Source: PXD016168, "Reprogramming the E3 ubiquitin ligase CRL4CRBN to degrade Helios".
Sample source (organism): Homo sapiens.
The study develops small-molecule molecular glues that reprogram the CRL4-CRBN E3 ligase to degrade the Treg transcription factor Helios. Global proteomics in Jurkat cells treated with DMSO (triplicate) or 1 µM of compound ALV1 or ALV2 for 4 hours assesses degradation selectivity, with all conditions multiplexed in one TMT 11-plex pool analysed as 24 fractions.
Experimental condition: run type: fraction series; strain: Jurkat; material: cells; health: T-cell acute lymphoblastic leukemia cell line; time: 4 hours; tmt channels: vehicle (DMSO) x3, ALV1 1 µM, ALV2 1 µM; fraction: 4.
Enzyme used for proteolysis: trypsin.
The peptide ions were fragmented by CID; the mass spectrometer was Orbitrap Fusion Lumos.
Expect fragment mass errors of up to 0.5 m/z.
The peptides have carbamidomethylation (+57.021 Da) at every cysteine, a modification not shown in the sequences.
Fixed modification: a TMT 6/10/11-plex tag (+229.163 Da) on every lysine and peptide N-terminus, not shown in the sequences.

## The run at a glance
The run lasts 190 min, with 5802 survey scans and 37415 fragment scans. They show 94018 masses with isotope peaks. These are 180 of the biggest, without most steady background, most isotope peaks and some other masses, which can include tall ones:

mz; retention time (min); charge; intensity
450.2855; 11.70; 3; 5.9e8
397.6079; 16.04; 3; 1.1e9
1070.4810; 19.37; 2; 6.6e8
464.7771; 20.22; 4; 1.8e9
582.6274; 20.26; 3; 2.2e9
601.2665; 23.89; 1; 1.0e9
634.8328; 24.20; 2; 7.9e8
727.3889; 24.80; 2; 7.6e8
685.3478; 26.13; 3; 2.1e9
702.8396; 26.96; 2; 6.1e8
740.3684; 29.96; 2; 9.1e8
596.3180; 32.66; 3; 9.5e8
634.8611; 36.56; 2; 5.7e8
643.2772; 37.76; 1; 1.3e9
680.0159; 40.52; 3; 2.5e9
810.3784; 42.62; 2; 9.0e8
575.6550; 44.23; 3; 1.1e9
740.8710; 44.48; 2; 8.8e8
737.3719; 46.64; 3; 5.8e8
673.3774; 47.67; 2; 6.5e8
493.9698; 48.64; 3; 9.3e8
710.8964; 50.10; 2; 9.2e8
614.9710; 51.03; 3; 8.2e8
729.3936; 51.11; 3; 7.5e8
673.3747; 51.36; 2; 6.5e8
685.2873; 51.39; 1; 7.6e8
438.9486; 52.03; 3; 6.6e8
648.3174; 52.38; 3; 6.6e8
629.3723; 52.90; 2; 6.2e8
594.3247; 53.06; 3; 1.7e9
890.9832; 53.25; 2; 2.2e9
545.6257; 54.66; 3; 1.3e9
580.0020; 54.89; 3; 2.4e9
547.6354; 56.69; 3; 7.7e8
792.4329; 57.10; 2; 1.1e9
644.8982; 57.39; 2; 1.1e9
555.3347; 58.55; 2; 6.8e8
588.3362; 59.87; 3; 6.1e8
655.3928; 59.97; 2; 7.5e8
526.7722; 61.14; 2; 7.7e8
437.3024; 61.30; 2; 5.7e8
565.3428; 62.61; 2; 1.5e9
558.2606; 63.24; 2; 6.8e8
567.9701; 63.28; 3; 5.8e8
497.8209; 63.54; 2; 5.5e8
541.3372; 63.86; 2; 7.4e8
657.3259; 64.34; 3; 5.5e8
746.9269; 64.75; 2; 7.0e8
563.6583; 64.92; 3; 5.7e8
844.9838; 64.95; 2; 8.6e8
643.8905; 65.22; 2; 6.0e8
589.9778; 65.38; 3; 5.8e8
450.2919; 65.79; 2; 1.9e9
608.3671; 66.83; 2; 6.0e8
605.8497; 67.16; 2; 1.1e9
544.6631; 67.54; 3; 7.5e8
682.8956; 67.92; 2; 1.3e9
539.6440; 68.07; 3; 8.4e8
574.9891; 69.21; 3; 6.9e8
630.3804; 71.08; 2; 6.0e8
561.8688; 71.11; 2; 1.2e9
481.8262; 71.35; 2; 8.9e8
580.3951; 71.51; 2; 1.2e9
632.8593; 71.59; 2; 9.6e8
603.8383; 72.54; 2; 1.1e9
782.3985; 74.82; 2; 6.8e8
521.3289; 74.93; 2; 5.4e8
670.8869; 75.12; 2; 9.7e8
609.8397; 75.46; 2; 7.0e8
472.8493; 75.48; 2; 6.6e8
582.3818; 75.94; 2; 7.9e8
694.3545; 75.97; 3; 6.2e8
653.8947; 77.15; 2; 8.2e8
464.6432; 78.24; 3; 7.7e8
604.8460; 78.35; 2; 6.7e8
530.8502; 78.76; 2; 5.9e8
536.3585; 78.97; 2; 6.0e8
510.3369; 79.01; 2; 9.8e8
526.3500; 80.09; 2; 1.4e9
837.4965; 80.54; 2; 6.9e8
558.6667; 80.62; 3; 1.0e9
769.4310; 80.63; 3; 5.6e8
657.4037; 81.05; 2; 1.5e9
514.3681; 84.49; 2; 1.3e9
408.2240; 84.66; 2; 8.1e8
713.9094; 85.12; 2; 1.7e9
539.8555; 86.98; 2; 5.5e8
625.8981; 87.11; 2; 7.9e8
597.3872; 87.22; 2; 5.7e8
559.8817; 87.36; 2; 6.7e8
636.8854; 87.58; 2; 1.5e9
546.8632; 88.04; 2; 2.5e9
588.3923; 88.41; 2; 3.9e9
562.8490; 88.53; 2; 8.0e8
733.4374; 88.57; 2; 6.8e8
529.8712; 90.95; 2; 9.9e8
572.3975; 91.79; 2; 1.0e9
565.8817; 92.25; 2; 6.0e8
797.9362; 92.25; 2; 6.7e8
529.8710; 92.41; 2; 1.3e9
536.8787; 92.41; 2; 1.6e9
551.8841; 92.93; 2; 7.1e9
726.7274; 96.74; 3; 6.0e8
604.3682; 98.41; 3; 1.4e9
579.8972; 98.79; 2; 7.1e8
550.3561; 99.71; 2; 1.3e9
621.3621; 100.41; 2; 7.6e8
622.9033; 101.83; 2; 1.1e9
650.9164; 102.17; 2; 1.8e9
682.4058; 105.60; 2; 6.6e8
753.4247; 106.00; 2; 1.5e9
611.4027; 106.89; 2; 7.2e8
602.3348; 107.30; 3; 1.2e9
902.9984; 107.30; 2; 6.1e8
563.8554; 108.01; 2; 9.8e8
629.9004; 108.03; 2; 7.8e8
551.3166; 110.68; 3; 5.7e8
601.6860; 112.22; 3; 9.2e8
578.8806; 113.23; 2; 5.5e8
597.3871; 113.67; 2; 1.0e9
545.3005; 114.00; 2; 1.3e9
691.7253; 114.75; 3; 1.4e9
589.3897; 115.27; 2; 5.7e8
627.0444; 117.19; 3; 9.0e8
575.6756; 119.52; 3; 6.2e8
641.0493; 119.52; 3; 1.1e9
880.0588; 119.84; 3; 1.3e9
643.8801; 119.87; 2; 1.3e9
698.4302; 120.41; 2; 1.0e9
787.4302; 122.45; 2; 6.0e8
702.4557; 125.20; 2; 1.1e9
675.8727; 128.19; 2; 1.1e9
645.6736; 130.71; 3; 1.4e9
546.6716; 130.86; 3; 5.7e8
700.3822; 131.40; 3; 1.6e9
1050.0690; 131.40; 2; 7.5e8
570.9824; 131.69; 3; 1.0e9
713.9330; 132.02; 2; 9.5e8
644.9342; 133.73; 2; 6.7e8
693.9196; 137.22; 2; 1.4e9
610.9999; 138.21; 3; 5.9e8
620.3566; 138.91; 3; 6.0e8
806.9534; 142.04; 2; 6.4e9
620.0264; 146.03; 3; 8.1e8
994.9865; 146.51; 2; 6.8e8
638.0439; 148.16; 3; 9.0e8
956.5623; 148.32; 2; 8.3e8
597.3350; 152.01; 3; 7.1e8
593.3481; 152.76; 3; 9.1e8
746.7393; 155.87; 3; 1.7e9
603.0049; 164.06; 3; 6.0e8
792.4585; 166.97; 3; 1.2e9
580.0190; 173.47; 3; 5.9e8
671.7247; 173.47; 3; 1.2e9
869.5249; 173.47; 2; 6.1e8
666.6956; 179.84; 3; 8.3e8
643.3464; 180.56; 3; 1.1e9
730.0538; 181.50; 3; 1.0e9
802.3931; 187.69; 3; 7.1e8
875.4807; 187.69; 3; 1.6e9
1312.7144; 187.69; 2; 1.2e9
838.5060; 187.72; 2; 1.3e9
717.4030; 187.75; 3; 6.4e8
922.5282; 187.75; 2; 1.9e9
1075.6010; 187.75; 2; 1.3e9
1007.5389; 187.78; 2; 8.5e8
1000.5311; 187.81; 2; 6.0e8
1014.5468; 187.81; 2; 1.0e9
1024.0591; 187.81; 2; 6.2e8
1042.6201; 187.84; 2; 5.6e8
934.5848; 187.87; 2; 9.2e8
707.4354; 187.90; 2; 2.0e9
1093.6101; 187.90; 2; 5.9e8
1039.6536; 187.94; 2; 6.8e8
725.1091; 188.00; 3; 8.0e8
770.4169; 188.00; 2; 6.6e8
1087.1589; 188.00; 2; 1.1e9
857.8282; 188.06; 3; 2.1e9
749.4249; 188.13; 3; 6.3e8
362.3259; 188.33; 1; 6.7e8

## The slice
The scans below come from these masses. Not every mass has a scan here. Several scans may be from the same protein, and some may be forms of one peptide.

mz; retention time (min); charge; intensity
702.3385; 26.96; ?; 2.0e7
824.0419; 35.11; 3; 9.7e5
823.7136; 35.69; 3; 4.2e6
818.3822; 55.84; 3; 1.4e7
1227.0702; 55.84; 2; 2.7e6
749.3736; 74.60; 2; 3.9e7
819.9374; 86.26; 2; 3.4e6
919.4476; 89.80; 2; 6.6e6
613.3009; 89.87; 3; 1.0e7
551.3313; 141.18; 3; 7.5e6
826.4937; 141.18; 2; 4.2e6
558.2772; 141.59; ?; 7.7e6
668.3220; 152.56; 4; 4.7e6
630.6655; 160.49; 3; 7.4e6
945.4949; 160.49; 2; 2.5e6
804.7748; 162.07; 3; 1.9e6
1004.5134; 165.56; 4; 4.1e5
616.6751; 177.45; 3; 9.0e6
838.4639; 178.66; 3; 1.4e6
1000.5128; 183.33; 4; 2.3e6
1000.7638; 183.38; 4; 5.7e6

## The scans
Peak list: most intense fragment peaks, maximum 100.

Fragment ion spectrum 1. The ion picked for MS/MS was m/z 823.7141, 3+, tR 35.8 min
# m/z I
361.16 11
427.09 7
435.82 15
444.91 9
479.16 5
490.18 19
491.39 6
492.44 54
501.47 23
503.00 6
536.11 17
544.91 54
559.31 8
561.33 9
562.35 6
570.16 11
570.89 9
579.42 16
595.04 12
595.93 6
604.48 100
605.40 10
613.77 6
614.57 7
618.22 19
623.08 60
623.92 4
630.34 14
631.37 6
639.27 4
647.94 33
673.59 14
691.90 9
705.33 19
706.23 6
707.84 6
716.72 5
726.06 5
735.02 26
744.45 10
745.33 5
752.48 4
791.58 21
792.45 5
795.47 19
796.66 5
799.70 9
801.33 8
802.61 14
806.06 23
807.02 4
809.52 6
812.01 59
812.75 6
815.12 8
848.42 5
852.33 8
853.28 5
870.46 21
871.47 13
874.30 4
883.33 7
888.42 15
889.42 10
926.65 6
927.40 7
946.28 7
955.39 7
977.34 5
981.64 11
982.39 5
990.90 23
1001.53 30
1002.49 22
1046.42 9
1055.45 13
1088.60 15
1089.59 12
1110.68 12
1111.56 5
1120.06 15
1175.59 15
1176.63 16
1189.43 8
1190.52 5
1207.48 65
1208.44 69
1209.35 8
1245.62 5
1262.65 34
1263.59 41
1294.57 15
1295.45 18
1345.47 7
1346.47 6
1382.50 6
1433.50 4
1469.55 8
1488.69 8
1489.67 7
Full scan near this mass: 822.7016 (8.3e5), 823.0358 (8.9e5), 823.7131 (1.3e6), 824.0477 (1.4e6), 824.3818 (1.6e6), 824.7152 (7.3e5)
Interpretation: TDLANGSLSSSPEEM(+15.99)SGAEEGR (99%)
From: DDB1- and CUL4-associated factor 8 (DCAF8, Q5TAQ9)
Interpreted peaks: 361.16 -> y3, 444.91 -> b7^2, 490.18 -> y4, 501.47 -> b8^2, 544.91 -> b9^2, 559.31 -> b3, 561.33 -> y5, 604.48 -> y11^2, 618.22 -> y6, 623.08 -> b11-H2O^2, 630.34 -> b4, 631.37 -> b4 isotope, 647.94 -> y12^2, 705.33 -> y7, 706.23 -> y7 isotope, 735.02 -> y14^2, 744.45 -> b5, 745.33 -> b5 isotope, 791.58 -> y15^2, 801.33 -> b6, 809.52 -> b14^2, 852.33 -> y8, 853.28 -> y8 isotope, 870.46 -> b7-H2O, 888.42 -> b7, 889.42 -> b7 isotope, 981.64 -> b18-H2O^2, 990.90 -> b18^2, 1001.53 -> b8, 1002.49 -> b8 isotope, 1055.45 -> b19^2, 1088.60 -> b9, 1089.59 -> b9 isotope, 1110.68 -> b20-H2O^2, 1175.59 -> b10, 1189.43 -> y11-H2O, 1190.52 -> y11-H2O isotope, 1207.48 -> y11, 1245.62 -> b11-NH3, 1262.65 -> b11, 1294.57 -> y12, 1488.69 -> b13, 1489.67 -> b13 isotope

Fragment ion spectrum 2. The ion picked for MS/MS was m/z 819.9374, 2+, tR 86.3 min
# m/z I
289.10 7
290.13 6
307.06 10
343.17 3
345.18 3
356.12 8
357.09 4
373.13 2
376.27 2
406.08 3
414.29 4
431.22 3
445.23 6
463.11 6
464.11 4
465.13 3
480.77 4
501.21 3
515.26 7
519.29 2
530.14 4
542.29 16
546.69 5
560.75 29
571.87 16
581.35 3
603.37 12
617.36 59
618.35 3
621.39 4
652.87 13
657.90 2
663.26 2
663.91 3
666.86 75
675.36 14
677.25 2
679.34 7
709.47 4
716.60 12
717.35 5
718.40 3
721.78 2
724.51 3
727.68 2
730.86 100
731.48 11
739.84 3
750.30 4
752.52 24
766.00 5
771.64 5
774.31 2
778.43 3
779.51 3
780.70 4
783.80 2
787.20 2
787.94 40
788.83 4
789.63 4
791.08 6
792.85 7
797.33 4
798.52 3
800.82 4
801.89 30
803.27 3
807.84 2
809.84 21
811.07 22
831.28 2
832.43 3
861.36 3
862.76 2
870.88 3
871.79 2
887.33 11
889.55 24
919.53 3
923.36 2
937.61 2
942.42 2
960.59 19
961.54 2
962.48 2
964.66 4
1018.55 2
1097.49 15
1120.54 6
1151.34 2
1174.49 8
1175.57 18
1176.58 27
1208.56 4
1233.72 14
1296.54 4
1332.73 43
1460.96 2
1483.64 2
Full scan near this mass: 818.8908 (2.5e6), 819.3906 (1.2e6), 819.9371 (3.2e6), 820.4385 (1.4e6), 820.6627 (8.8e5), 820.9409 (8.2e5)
Interpretation: LAQPLHACLVQC (99%)
From: Separin (ESPL1, Q14674)
Interpreted peaks: 289.10 -> y2-H2O, 307.06 -> y2, 343.17 -> b1, 406.08 -> y3, 414.29 -> b2, 519.29 -> y4, 542.29 -> b3, 560.75 -> b8^2, 617.36 -> b9^2, 621.39 -> b4-H2O, 666.86 -> b10^2, 679.34 -> y5, 724.51 -> a5, 730.86 -> b11^2, 750.30 -> y6, 752.52 -> b5, 811.07 -> prec-H2O^2, 887.33 -> y7, 889.55 -> b6, 960.59 -> b7, 961.54 -> b7 isotope, 1097.49 -> y9, 1120.54 -> b8, 1208.56 -> y10-NH3, 1233.72 -> b9, 1296.54 -> y11, 1332.73 -> b10

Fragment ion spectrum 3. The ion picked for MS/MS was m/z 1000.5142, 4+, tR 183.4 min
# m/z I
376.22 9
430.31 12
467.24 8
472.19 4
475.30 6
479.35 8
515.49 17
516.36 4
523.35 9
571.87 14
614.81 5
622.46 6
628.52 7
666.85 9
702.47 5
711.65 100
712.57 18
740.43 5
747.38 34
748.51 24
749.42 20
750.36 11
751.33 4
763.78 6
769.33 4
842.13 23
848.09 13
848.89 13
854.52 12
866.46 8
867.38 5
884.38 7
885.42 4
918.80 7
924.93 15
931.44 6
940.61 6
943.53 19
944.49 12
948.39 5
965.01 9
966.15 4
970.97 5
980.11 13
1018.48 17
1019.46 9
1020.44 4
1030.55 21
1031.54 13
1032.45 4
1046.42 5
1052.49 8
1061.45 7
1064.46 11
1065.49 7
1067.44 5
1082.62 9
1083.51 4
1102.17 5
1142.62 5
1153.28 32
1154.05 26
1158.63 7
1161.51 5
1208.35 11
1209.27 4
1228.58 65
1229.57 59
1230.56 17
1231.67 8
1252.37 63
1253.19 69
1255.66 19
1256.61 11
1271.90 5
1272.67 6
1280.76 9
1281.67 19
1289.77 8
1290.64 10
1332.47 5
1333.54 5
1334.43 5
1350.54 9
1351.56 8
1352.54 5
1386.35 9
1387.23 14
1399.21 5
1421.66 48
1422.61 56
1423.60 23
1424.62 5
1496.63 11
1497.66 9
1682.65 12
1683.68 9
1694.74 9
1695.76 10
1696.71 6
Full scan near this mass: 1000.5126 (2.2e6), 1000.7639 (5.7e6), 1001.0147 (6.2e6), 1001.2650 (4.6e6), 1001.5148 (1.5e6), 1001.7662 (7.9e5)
Interpretation: SIPGYPSSPLPGNPTPPMTPSSSVPYMSPNQEVK (90%)
From: Zinc finger MIZ domain-containing protein 2 (ZMIZ2, Q8NF64)
Interpreted peaks: 376.22 -> y1, 430.31 -> b2, 472.19 -> y6^2, 475.30 -> y2, 711.65 -> y10^2, 747.38 -> b5, 848.09 -> y13^2 or b15^2, 931.44 -> b7, 943.53 -> y6, 944.49 -> y6 isotope, 1018.48 -> b8, 1019.46 -> b8 isotope, 1030.55 -> y7, 1031.54 -> y7 isotope, 1153.28 -> b21^2 or y19^2, 1161.51 -> y8, 1228.58 -> b10, 1229.57 -> b10 isotope, 1252.37 -> y21^2, 1280.76 -> b24-H2O^2, 1289.77 -> b24^2, 1386.35 -> y24^2, 1421.66 -> y10, 1496.63 -> b13, 1497.66 -> b13 isotope, 1694.74 -> y13, 1695.76 -> y13 isotope

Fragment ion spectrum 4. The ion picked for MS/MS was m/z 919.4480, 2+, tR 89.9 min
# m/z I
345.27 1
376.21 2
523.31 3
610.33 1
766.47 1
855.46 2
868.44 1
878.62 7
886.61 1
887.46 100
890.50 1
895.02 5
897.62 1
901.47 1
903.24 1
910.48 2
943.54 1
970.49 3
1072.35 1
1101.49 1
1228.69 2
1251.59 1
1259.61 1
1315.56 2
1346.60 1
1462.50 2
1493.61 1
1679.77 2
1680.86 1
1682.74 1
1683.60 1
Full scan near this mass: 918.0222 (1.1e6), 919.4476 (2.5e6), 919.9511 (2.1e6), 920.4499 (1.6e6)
Interpretation: DM(+15.99)SGTMGFNEFK (90%)
From: Sorcin (SRI, P30626)
Interpreted peaks: 376.21 -> y1, 523.31 -> y2, 970.49 -> y6, 1315.56 -> b10

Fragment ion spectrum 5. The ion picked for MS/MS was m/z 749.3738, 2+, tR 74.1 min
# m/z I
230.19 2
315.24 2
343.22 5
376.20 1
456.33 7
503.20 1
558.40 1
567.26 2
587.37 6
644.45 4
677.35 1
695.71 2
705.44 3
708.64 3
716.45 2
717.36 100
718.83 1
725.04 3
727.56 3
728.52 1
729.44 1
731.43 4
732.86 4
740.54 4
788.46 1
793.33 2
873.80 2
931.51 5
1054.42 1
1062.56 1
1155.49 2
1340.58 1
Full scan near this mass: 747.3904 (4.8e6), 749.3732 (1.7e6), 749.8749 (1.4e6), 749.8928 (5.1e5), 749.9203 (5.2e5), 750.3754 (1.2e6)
Interpretation: LTNFPEMM(+15.99)NR (80%); LTNFPEM(+15.99)MNR (5%)
The site of the modification is ambiguous.
From: COP9 signalosome complex subunit 2 (COPS2, P61201)
Interpreted peaks (best match): 315.24 -> a1, 343.22 -> b1, 567.26 -> y4, 705.44 -> b4, 740.54 -> prec-H2O^2, 931.51 -> b6, 1062.56 -> b7, 1155.49 -> y9

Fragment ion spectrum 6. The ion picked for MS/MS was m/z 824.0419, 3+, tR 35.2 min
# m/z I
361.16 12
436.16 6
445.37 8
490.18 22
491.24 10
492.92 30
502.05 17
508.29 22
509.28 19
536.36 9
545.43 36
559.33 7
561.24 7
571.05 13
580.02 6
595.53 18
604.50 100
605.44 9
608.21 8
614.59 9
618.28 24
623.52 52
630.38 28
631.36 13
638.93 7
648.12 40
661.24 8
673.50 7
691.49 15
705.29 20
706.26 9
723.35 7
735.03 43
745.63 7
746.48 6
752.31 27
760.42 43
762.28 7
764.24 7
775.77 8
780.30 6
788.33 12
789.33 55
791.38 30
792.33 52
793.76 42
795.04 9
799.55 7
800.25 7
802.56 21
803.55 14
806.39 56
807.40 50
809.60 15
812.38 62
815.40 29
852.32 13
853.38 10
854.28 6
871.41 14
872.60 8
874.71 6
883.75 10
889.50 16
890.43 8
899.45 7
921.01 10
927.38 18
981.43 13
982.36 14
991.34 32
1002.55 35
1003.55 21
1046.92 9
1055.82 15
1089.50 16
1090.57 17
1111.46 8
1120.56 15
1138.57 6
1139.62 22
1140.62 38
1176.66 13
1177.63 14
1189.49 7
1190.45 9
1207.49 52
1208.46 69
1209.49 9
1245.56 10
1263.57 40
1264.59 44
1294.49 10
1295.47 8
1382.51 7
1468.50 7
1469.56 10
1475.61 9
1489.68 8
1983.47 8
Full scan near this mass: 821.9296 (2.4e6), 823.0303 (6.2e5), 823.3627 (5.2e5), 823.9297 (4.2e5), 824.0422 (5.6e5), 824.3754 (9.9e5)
Compared with scan 1, this peptide measures about 0.98 Da heavier. Recurring here: that scan's y7, y8, y11, y11^2, y12, y12^2, y14^2 and y15^2.
Interpretation: TDLAN(+0.98)GSLSSSPEEM(+15.99)SGAEEGR (95%)
From: DDB1- and CUL4-associated factor 8 (DCAF8, Q5TAQ9)
Interpreted peaks: 361.16 -> y3, 445.37 -> b7^2, 490.18 -> y4, 545.43 -> b9^2, 559.33 -> b3, 561.24 -> y5, 604.50 -> y11^2, 618.28 -> y6, 623.52 -> b11-H2O^2, 630.38 -> b4, 631.36 -> b4 isotope, 638.93 -> y12-H2O^2, 648.12 -> y12^2, 691.49 -> y13^2, 705.29 -> y7, 706.26 -> y7 isotope, 735.03 -> y14^2, 791.38 -> y15^2, 802.56 -> b6, 803.55 -> b6 isotope, 852.32 -> y8, 871.41 -> b7-H2O, 872.60 -> b7-H2O isotope, 883.75 -> b15^2, 889.50 -> b7, 890.43 -> b7 isotope, 921.01 -> y18^2, 927.38 -> b16^2, 981.43 -> y9, 991.34 -> b18^2, 1002.55 -> b8, 1003.55 -> b8 isotope, 1055.82 -> b19^2, 1089.50 -> b9, 1139.62 -> b21-H2O^2, 1176.66 -> b10, 1189.49 -> y11-H2O, 1190.45 -> y11-NH3, 1207.49 -> y11, 1263.57 -> b11, 1294.49 -> y12, 1295.47 -> y12 isotope, 1468.50 -> y14, 1489.68 -> b13

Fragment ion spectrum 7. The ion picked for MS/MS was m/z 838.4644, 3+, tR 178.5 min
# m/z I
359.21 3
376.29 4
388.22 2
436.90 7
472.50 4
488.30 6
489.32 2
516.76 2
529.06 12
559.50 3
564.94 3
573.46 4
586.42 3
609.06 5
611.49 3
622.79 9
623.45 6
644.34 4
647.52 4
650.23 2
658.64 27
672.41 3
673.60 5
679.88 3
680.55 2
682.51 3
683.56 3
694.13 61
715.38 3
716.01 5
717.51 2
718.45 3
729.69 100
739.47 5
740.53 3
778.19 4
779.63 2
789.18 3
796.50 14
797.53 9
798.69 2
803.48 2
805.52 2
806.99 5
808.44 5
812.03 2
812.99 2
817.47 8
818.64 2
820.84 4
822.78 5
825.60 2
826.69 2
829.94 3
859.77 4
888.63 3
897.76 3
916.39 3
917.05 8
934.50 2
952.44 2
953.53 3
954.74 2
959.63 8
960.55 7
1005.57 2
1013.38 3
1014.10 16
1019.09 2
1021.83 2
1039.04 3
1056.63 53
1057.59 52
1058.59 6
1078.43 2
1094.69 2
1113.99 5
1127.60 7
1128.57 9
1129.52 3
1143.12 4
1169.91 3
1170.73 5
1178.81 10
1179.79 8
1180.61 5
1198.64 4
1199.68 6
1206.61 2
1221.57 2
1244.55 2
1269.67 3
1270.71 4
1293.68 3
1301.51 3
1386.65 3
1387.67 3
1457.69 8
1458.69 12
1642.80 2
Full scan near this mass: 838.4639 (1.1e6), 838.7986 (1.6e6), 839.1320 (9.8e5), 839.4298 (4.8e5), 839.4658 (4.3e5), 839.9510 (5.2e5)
Interpretation: EELRDCLVAAAPYGGPIALLR (99%)
From: Vacuolar protein sorting-associated protein 16 homolog (VPS16, Q9H269)
Interpreted peaks: 359.21 -> b1, 488.30 -> b2, 489.32 -> b2 isotope, 529.06 -> y10^2, 622.79 -> b8^2, 658.64 -> b9^2, 682.51 -> y6, 694.13 -> b10^2, 729.69 -> b11^2, 796.50 -> y8, 797.53 -> y8 isotope, 959.63 -> y9, 1056.63 -> y10, 1128.57 -> b7-NH3, 1129.52 -> b7-NH3 isotope, 1198.64 -> y12, 1244.55 -> b8, 1269.67 -> y13, 1386.65 -> b10, 1457.69 -> b11

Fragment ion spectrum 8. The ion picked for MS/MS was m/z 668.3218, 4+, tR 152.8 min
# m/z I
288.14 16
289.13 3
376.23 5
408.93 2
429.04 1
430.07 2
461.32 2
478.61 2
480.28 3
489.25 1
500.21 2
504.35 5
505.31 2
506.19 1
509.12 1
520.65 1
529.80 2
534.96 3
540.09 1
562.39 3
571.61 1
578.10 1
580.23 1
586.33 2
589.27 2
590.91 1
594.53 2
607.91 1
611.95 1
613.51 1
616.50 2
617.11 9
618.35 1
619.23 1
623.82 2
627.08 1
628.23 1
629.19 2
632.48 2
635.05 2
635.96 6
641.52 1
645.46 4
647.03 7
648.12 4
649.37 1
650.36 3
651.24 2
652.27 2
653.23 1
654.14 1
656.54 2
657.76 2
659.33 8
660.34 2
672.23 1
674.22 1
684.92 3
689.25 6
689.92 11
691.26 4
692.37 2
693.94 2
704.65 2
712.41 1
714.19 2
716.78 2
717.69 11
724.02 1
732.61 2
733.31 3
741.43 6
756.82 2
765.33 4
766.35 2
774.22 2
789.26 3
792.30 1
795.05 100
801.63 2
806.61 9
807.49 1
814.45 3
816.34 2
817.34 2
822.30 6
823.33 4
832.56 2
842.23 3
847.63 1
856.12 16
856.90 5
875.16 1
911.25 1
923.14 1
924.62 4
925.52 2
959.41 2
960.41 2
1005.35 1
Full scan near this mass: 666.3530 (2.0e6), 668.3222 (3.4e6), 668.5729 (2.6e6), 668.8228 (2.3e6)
Interpretation: CFLDRFPPDSFVHMCQDLR selected as M+1 (99%)
From: Vacuolar protein sorting-associated protein 16 homolog (VPS16, Q9H269)
Interpreted peaks: 288.14 -> y2, 650.36 -> b3, 651.24 -> b3 isotope, 689.25 -> b9^2, 691.26 -> y5, 692.37 -> y5 isotope, 765.33 -> b4, 766.35 -> b4 isotope, 795.05 -> b17^3, 806.61 -> b11^2, 822.30 -> y6, 856.12 -> b12^2, 959.41 -> y7, 960.41 -> y7 isotope

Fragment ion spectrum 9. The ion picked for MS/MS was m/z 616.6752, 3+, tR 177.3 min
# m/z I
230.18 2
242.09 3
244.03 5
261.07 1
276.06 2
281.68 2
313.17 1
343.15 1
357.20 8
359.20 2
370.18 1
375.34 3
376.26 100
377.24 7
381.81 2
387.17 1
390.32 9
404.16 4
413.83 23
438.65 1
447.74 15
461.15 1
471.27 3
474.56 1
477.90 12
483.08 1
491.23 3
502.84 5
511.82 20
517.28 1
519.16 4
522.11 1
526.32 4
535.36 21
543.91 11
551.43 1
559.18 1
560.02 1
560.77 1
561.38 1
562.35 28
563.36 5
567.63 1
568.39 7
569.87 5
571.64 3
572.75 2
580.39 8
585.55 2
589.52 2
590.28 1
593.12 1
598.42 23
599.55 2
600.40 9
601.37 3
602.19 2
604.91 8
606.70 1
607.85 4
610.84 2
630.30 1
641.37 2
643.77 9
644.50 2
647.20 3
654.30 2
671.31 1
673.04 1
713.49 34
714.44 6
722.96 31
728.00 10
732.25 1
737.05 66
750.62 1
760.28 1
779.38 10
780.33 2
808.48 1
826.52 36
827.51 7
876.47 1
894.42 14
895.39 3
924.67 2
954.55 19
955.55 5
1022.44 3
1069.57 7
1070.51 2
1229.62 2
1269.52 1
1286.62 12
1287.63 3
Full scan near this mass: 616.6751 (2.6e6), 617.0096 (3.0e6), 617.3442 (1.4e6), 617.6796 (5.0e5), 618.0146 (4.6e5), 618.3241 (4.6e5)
Interpretation: LQELLQDCGWK (99%)
From: Separin (ESPL1, Q14674)
Interpreted peaks: 357.20 -> b4^2, 376.26 -> y1, 377.24 -> y1 isotope, 390.32 -> y4^2, 413.83 -> b5^2, 447.74 -> y5^2, 471.27 -> b2, 477.90 -> b6^2, 502.84 -> y6-H2O^2, 511.82 -> y6^2, 526.32 -> b7-H2O^2, 535.36 -> b7^2, 562.35 -> y2, 563.36 -> y2 isotope, 568.39 -> y7^2, 600.40 -> b3, 643.77 -> b9^2, 713.49 -> b4, 714.44 -> b4 isotope, 728.00 -> b10-H2O^2, 737.05 -> b10^2, 779.38 -> y4, 780.33 -> y4 isotope, 826.52 -> b5, 827.51 -> b5 isotope, 894.42 -> y5, 895.39 -> y5 isotope, 954.55 -> b6, 955.55 -> b6 isotope, 1022.44 -> y6, 1069.57 -> b7, 1070.51 -> b7 isotope, 1229.62 -> b8, 1286.62 -> b9, 1287.63 -> b9 isotope

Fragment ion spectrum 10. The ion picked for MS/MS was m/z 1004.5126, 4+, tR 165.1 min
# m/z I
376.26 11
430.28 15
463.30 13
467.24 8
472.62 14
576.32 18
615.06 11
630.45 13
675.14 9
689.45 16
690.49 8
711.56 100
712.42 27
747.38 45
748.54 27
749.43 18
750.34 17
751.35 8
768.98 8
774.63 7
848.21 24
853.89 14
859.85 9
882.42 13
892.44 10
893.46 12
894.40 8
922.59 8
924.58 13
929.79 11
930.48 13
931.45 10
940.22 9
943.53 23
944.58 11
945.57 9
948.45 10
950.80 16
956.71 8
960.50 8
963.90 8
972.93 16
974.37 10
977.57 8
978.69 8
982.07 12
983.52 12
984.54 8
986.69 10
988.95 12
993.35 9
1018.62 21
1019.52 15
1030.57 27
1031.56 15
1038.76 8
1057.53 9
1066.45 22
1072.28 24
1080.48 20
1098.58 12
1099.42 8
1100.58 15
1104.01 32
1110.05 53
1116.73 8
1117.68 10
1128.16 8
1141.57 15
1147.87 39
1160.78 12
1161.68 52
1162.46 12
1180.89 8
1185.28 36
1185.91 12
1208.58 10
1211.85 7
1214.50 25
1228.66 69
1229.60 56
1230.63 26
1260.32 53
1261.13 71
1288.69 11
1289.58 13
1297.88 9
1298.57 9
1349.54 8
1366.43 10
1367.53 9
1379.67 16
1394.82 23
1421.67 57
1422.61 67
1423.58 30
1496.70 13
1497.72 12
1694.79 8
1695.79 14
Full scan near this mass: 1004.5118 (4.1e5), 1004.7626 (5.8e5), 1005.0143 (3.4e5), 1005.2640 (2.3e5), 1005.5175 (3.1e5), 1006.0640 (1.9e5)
Compared with scan 3, this peptide measures about 15.99 Da heavier. Shared peaks include that scan's b13, y1, y6, y7, y8, y10, y10^2 and y13. Moved by the same mass, divided by the ion's charge: that scan's b24^2 to 1297.88, y21^2 to 1260.32.
Interpretation: SIPGYPSSPLPGNPTPPM(+15.99)TPSSSVPYMSPNQEVK (85%)
From: Zinc finger MIZ domain-containing protein 2 (ZMIZ2, Q8NF64)
Interpreted peaks: 376.26 -> y1, 430.28 -> b2, 711.56 -> y10^2, 747.38 -> b5, 748.54 -> b5 isotope, 940.22 -> y15^2, 943.53 -> y6, 944.58 -> y6 isotope, 1018.62 -> b8 or b18^2, 1030.57 -> y7, 1031.56 -> y7 isotope, 1117.68 -> b20^2, 1161.68 -> y8, 1211.85 -> y20^2, 1228.66 -> b10, 1229.60 -> b10 isotope, 1260.32 -> y21^2, 1288.69 -> b24-H2O^2, 1297.88 -> b24^2, 1421.67 -> y10, 1496.70 -> b13, 1497.72 -> b13 isotope, 1694.79 -> y13

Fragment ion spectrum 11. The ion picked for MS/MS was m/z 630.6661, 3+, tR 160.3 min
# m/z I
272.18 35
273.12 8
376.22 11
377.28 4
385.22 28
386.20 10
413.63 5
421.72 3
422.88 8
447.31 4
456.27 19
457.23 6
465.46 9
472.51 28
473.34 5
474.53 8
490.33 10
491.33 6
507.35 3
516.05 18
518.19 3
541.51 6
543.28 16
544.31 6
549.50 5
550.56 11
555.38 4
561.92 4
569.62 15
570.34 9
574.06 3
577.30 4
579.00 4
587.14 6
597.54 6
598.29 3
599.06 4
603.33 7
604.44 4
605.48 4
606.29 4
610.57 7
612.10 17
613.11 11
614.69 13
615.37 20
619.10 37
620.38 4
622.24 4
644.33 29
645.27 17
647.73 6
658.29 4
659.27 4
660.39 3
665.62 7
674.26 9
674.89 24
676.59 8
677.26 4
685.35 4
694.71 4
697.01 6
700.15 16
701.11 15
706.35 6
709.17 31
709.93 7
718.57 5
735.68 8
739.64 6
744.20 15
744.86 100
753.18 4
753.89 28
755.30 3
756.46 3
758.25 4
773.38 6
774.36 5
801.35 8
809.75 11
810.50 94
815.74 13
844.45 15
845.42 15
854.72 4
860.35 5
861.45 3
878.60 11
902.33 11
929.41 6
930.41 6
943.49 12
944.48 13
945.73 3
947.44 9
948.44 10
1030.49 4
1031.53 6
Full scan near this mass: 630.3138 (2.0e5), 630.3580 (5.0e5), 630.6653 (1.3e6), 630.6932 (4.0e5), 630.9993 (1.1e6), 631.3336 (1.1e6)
Interpretation: ALEDWVSSETSALPR (99%)
From: DDB1- and CUL4-associated factor 8 (DCAF8, Q5TAQ9)
Interpreted peaks: 272.18 -> y2, 385.22 -> y3, 386.20 -> y3 isotope, 456.27 -> y4, 457.23 -> y4 isotope, 474.53 -> y9^2, 516.05 -> b7^2, 543.28 -> y5 or b3, 644.33 -> y6, 658.29 -> b4, 674.26 -> y12^2 or b10^2, 709.17 -> b11-H2O^2, 744.86 -> b12-H2O^2, 773.38 -> y7, 809.75 -> b13^2, 844.45 -> b5, 860.35 -> y8, 861.45 -> y8 isotope, 943.49 -> b6, 947.44 -> y9, 1030.49 -> b7

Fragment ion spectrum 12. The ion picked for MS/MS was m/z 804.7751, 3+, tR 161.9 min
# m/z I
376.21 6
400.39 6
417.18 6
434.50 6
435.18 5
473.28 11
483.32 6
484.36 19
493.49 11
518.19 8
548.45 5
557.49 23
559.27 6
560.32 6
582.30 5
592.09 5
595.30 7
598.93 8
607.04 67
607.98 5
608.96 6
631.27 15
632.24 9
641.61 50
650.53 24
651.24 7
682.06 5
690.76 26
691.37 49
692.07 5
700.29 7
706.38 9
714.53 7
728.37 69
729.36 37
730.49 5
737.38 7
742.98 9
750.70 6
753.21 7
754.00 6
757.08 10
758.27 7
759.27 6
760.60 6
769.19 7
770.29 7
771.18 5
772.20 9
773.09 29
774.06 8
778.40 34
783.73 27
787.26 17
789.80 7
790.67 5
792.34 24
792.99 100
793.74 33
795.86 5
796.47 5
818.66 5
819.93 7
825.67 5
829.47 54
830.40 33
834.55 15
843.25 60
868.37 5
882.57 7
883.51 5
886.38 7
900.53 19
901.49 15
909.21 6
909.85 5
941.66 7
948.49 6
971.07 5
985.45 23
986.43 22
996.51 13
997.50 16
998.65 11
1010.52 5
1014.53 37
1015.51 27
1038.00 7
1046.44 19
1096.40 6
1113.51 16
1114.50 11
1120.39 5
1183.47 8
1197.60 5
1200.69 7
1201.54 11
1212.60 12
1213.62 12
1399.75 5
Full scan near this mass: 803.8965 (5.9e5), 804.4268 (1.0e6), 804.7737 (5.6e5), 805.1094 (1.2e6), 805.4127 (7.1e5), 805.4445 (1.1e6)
Interpretation: TNWPASVQVSVNATPLTIER (99%)
From: Zinc finger MIZ domain-containing protein 2 (ZMIZ2, Q8NF64) (or a close relative)
Interpreted peaks: 417.18 -> y3, 493.49 -> b7^2, 518.19 -> y4, 557.49 -> y10^2, 607.04 -> b9^2, 631.27 -> b3 or y5, 641.61 -> b10-H2O^2 or y12-H2O^2, 650.53 -> y12^2 or b10^2, 690.76 -> b11-H2O^2, 714.53 -> y13^2, 728.37 -> y6 or b4, 757.08 -> b12^2, 792.34 -> b13^2, 829.47 -> y7, 830.40 -> y7 isotope, 843.25 -> y16^2 or b14^2, 886.38 -> b6, 900.53 -> y8, 985.45 -> b7, 996.51 -> y9-H2O, 997.50 -> y9-NH3, 1014.53 -> y9, 1015.51 -> y9 isotope, 1113.51 -> y10 or b8, 1200.69 -> y11, 1212.60 -> b9

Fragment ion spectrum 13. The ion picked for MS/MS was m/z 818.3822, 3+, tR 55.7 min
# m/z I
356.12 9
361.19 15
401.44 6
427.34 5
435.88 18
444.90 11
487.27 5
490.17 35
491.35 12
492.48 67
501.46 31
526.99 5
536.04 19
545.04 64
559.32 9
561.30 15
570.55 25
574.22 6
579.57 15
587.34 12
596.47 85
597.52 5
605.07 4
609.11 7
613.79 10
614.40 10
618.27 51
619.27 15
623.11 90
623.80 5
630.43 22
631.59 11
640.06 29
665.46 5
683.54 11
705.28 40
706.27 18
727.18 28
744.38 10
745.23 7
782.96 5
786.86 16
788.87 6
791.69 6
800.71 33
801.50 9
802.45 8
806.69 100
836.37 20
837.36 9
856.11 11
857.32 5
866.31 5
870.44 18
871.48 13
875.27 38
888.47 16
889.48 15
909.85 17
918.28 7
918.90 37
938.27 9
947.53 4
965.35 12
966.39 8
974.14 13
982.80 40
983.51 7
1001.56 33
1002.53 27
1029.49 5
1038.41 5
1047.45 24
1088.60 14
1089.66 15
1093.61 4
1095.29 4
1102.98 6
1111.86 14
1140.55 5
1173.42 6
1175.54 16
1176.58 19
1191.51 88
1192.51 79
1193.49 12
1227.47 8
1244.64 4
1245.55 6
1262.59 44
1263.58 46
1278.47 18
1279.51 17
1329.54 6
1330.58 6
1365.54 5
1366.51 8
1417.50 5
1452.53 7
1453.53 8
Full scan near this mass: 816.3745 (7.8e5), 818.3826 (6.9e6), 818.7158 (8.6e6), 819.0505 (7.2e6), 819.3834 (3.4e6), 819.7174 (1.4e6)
Against scan 1, the neutral mass is about 16.00 Da lighter. Recurring here: that scan's b9, b10, b11, y3, y4, y5, y6 and y7. Moved by the same mass, divided by the ion's charge: scan 1's b18^2 to 982.80, b19^2 to 1047.45, y8 to 836.37, y11 to 1191.51, y11^2 to 596.47.
Interpretation: TDLANGSLSSSPEEMSGAEEGR (99%)
From: DDB1- and CUL4-associated factor 8 (DCAF8, Q5TAQ9)
Interpreted peaks: 361.19 -> y3, 444.90 -> b7^2, 490.17 -> y4, 491.35 -> y4 isotope, 501.46 -> b8^2, 559.32 -> b3, 561.30 -> y5, 587.34 -> y11-H2O^2, 596.47 -> y11^2, 618.27 -> y6, 619.27 -> y6 isotope, 623.11 -> b11-H2O^2, 630.43 -> b4, 631.59 -> b4 isotope, 640.06 -> y12^2, 683.54 -> y13^2, 705.28 -> y7, 706.27 -> y7 isotope, 727.18 -> y14^2, 744.38 -> b5, 836.37 -> y8, 837.36 -> y8 isotope, 870.44 -> b7-H2O, 875.27 -> b15^2, 888.47 -> b7, 918.90 -> b16^2, 965.35 -> y9, 966.39 -> y9 isotope, 982.80 -> b18^2, 983.51 -> b8-H2O, 1001.56 -> b8, 1047.45 -> b19^2, 1088.60 -> b9, 1175.54 -> b10, 1191.51 -> y11, 1192.51 -> y11 isotope, 1244.64 -> b11-H2O, 1262.59 -> b11, 1278.47 -> y12, 1279.51 -> y12 isotope, 1365.54 -> y13, 1452.53 -> y14

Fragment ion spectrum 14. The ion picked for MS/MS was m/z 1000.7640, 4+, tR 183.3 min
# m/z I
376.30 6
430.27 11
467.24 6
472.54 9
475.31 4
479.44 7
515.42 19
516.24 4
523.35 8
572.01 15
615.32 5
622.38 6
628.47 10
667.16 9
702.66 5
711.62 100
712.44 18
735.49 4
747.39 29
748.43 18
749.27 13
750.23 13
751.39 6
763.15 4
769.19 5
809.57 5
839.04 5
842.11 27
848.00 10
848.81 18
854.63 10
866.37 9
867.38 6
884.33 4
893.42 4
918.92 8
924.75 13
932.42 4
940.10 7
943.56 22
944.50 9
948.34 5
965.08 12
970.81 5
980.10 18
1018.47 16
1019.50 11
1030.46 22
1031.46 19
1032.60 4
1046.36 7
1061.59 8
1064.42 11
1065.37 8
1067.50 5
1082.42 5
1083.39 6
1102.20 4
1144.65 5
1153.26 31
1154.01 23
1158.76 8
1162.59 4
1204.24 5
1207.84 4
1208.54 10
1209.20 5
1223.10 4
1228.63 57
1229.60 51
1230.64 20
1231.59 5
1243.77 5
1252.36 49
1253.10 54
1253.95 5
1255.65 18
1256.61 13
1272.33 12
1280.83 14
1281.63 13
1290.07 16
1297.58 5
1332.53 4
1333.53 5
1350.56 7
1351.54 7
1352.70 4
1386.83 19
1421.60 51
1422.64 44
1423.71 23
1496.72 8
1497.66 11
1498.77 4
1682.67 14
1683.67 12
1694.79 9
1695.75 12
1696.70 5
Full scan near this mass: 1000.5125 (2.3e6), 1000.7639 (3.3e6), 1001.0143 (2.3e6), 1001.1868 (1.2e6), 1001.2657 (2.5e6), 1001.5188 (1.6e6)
Interpretation: SIPGYPSSPLPGNPTPPMTPSSSVPYMSPNQEVK selected as M+1 (45%); SIPGYPSSPLPGN(+0.98)PTPPMTPSSSVPYMSPNQEVK (30%); SIPGYPSSPLPGNPTPPMTPSSSVPYMSPN(+0.98)QEVK (10%)
The extra dalton could be deamidation or an isotope peak.
From: Zinc finger MIZ domain-containing protein 2 (ZMIZ2, Q8NF64)
Interpreted peaks (best match): 376.30 -> y1, 430.27 -> b2, 475.31 -> y2, 711.62 -> y10^2, 747.39 -> b5, 748.43 -> b5 isotope, 848.00 -> y13^2 or b15^2, 940.10 -> y15^2, 943.56 -> y6, 944.50 -> y6 isotope, 1018.47 -> b8, 1019.50 -> b8 isotope, 1030.46 -> y7, 1153.26 -> y19^2 or b21^2, 1228.63 -> b10, 1229.60 -> b10 isotope, 1252.36 -> y21^2, 1280.83 -> b24-H2O^2, 1290.07 -> b24^2, 1421.60 -> y10, 1422.64 -> y10 isotope, 1496.72 -> b13, 1694.79 -> y13, 1695.75 -> y13 isotope

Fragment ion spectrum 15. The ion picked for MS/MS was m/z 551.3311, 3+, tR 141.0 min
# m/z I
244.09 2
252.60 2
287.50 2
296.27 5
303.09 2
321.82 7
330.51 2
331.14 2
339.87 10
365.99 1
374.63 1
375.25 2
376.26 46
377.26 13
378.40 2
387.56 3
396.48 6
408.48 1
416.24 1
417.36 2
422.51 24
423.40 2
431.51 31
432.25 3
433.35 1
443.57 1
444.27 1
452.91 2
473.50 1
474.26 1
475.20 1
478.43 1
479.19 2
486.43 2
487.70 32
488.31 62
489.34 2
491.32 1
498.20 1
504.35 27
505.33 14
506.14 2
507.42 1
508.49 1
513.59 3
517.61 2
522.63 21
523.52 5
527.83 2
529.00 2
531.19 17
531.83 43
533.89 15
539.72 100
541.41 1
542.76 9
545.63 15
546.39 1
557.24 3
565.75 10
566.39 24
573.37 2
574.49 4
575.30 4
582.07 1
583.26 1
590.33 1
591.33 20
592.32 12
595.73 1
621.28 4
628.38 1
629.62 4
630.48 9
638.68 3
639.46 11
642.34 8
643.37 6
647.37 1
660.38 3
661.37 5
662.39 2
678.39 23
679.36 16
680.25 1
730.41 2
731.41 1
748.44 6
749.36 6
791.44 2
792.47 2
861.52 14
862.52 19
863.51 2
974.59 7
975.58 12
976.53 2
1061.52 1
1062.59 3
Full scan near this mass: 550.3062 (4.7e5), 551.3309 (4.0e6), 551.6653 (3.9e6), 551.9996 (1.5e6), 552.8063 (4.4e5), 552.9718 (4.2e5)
Interpretation: VNFGTLLSSQK (99%)
From: Separin (ESPL1, Q14674)
Interpreted peaks: 339.87 -> y4^2, 376.26 -> y1, 377.26 -> y1 isotope, 396.48 -> y5^2, 422.51 -> b6-H2O^2, 431.51 -> b6^2, 452.91 -> y6^2, 487.70 -> b7^2, 504.35 -> y2, 531.19 -> b8^2, 545.63 -> prec-H2O^3, 565.75 -> b9-H2O^2, 591.33 -> y3, 660.38 -> y4-H2O, 661.37 -> y4-NH3, 662.39 -> y4-NH3 isotope, 678.39 -> y4, 748.44 -> b5, 861.52 -> b6, 974.59 -> b7, 1062.59 -> y8

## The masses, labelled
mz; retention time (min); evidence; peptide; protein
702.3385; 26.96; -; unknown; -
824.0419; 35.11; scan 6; TDLAN(+0.98)GSLSSSPEEM(+15.99)SGAEEGR; DCAF8
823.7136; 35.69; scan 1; TDLANGSLSSSPEEM(+15.99)SGAEEGR; DCAF8
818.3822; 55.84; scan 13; TDLANGSLSSSPEEMSGAEEGR; DCAF8
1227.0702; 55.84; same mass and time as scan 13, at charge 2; TDLANGSLSSSPEEMSGAEEGR; DCAF8
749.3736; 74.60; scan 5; LTNFPEMM(+15.99)NR (site uncertain); COPS2
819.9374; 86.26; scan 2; LAQPLHACLVQC; ESPL1
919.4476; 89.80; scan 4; DM(+15.99)SGTMGFNEFK; SRI
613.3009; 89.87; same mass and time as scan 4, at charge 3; DM(+15.99)SGTMGFNEFK; SRI
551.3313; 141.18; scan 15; VNFGTLLSSQK; ESPL1
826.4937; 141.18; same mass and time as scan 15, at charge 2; VNFGTLLSSQK; ESPL1
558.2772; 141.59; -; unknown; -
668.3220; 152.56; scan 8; CFLDRFPPDSFVHMCQDLR selected as M+1; VPS16
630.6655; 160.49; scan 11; ALEDWVSSETSALPR; DCAF8
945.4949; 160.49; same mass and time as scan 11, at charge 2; ALEDWVSSETSALPR; DCAF8
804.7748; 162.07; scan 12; TNWPASVQVSVNATPLTIER; ZMIZ2 (or a close relative)
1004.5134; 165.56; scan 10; SIPGYPSSPLPGNPTPPM(+15.99)TPSSSVPYMSPNQEVK; ZMIZ2
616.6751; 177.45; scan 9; LQELLQDCGWK; ESPL1
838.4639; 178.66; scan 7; EELRDCLVAAAPYGGPIALLR; VPS16
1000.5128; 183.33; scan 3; SIPGYPSSPLPGNPTPPMTPSSSVPYMSPNQEVK; ZMIZ2
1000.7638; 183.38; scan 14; SIPGYPSSPLPGNPTPPMTPSSSVPYMSPNQEVK selected as M+1 (uncertain); ZMIZ2

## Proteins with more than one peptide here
- Scans 1, 6, 11 and 13: 2 peptides of DDB1- and CUL4-associated factor 8 (DCAF8, Q5TAQ9). These scans cover residues 12-33 and 135-149 of its 597 residues.
- Scans 2, 9 and 15: 3 peptides of Separin (ESPL1, Q14674). These scans cover residues 7-17, 120-131 and 1822-1832 of its 2120 residues.
- Scans 3, 10, 12 and 14: 2 peptides of Zinc finger MIZ domain-containing protein 2 (ZMIZ2, Q8NF64). These scans cover residues 361-394 and 481-500 of its 920 residues. 1 of the peptides could also come from a close relative.
- Scans 7 and 8: 2 peptides of Vacuolar protein sorting-associated protein 16 homolog (VPS16, Q9H269). These scans cover residues 31-51 and 408-426 of its 839 residues.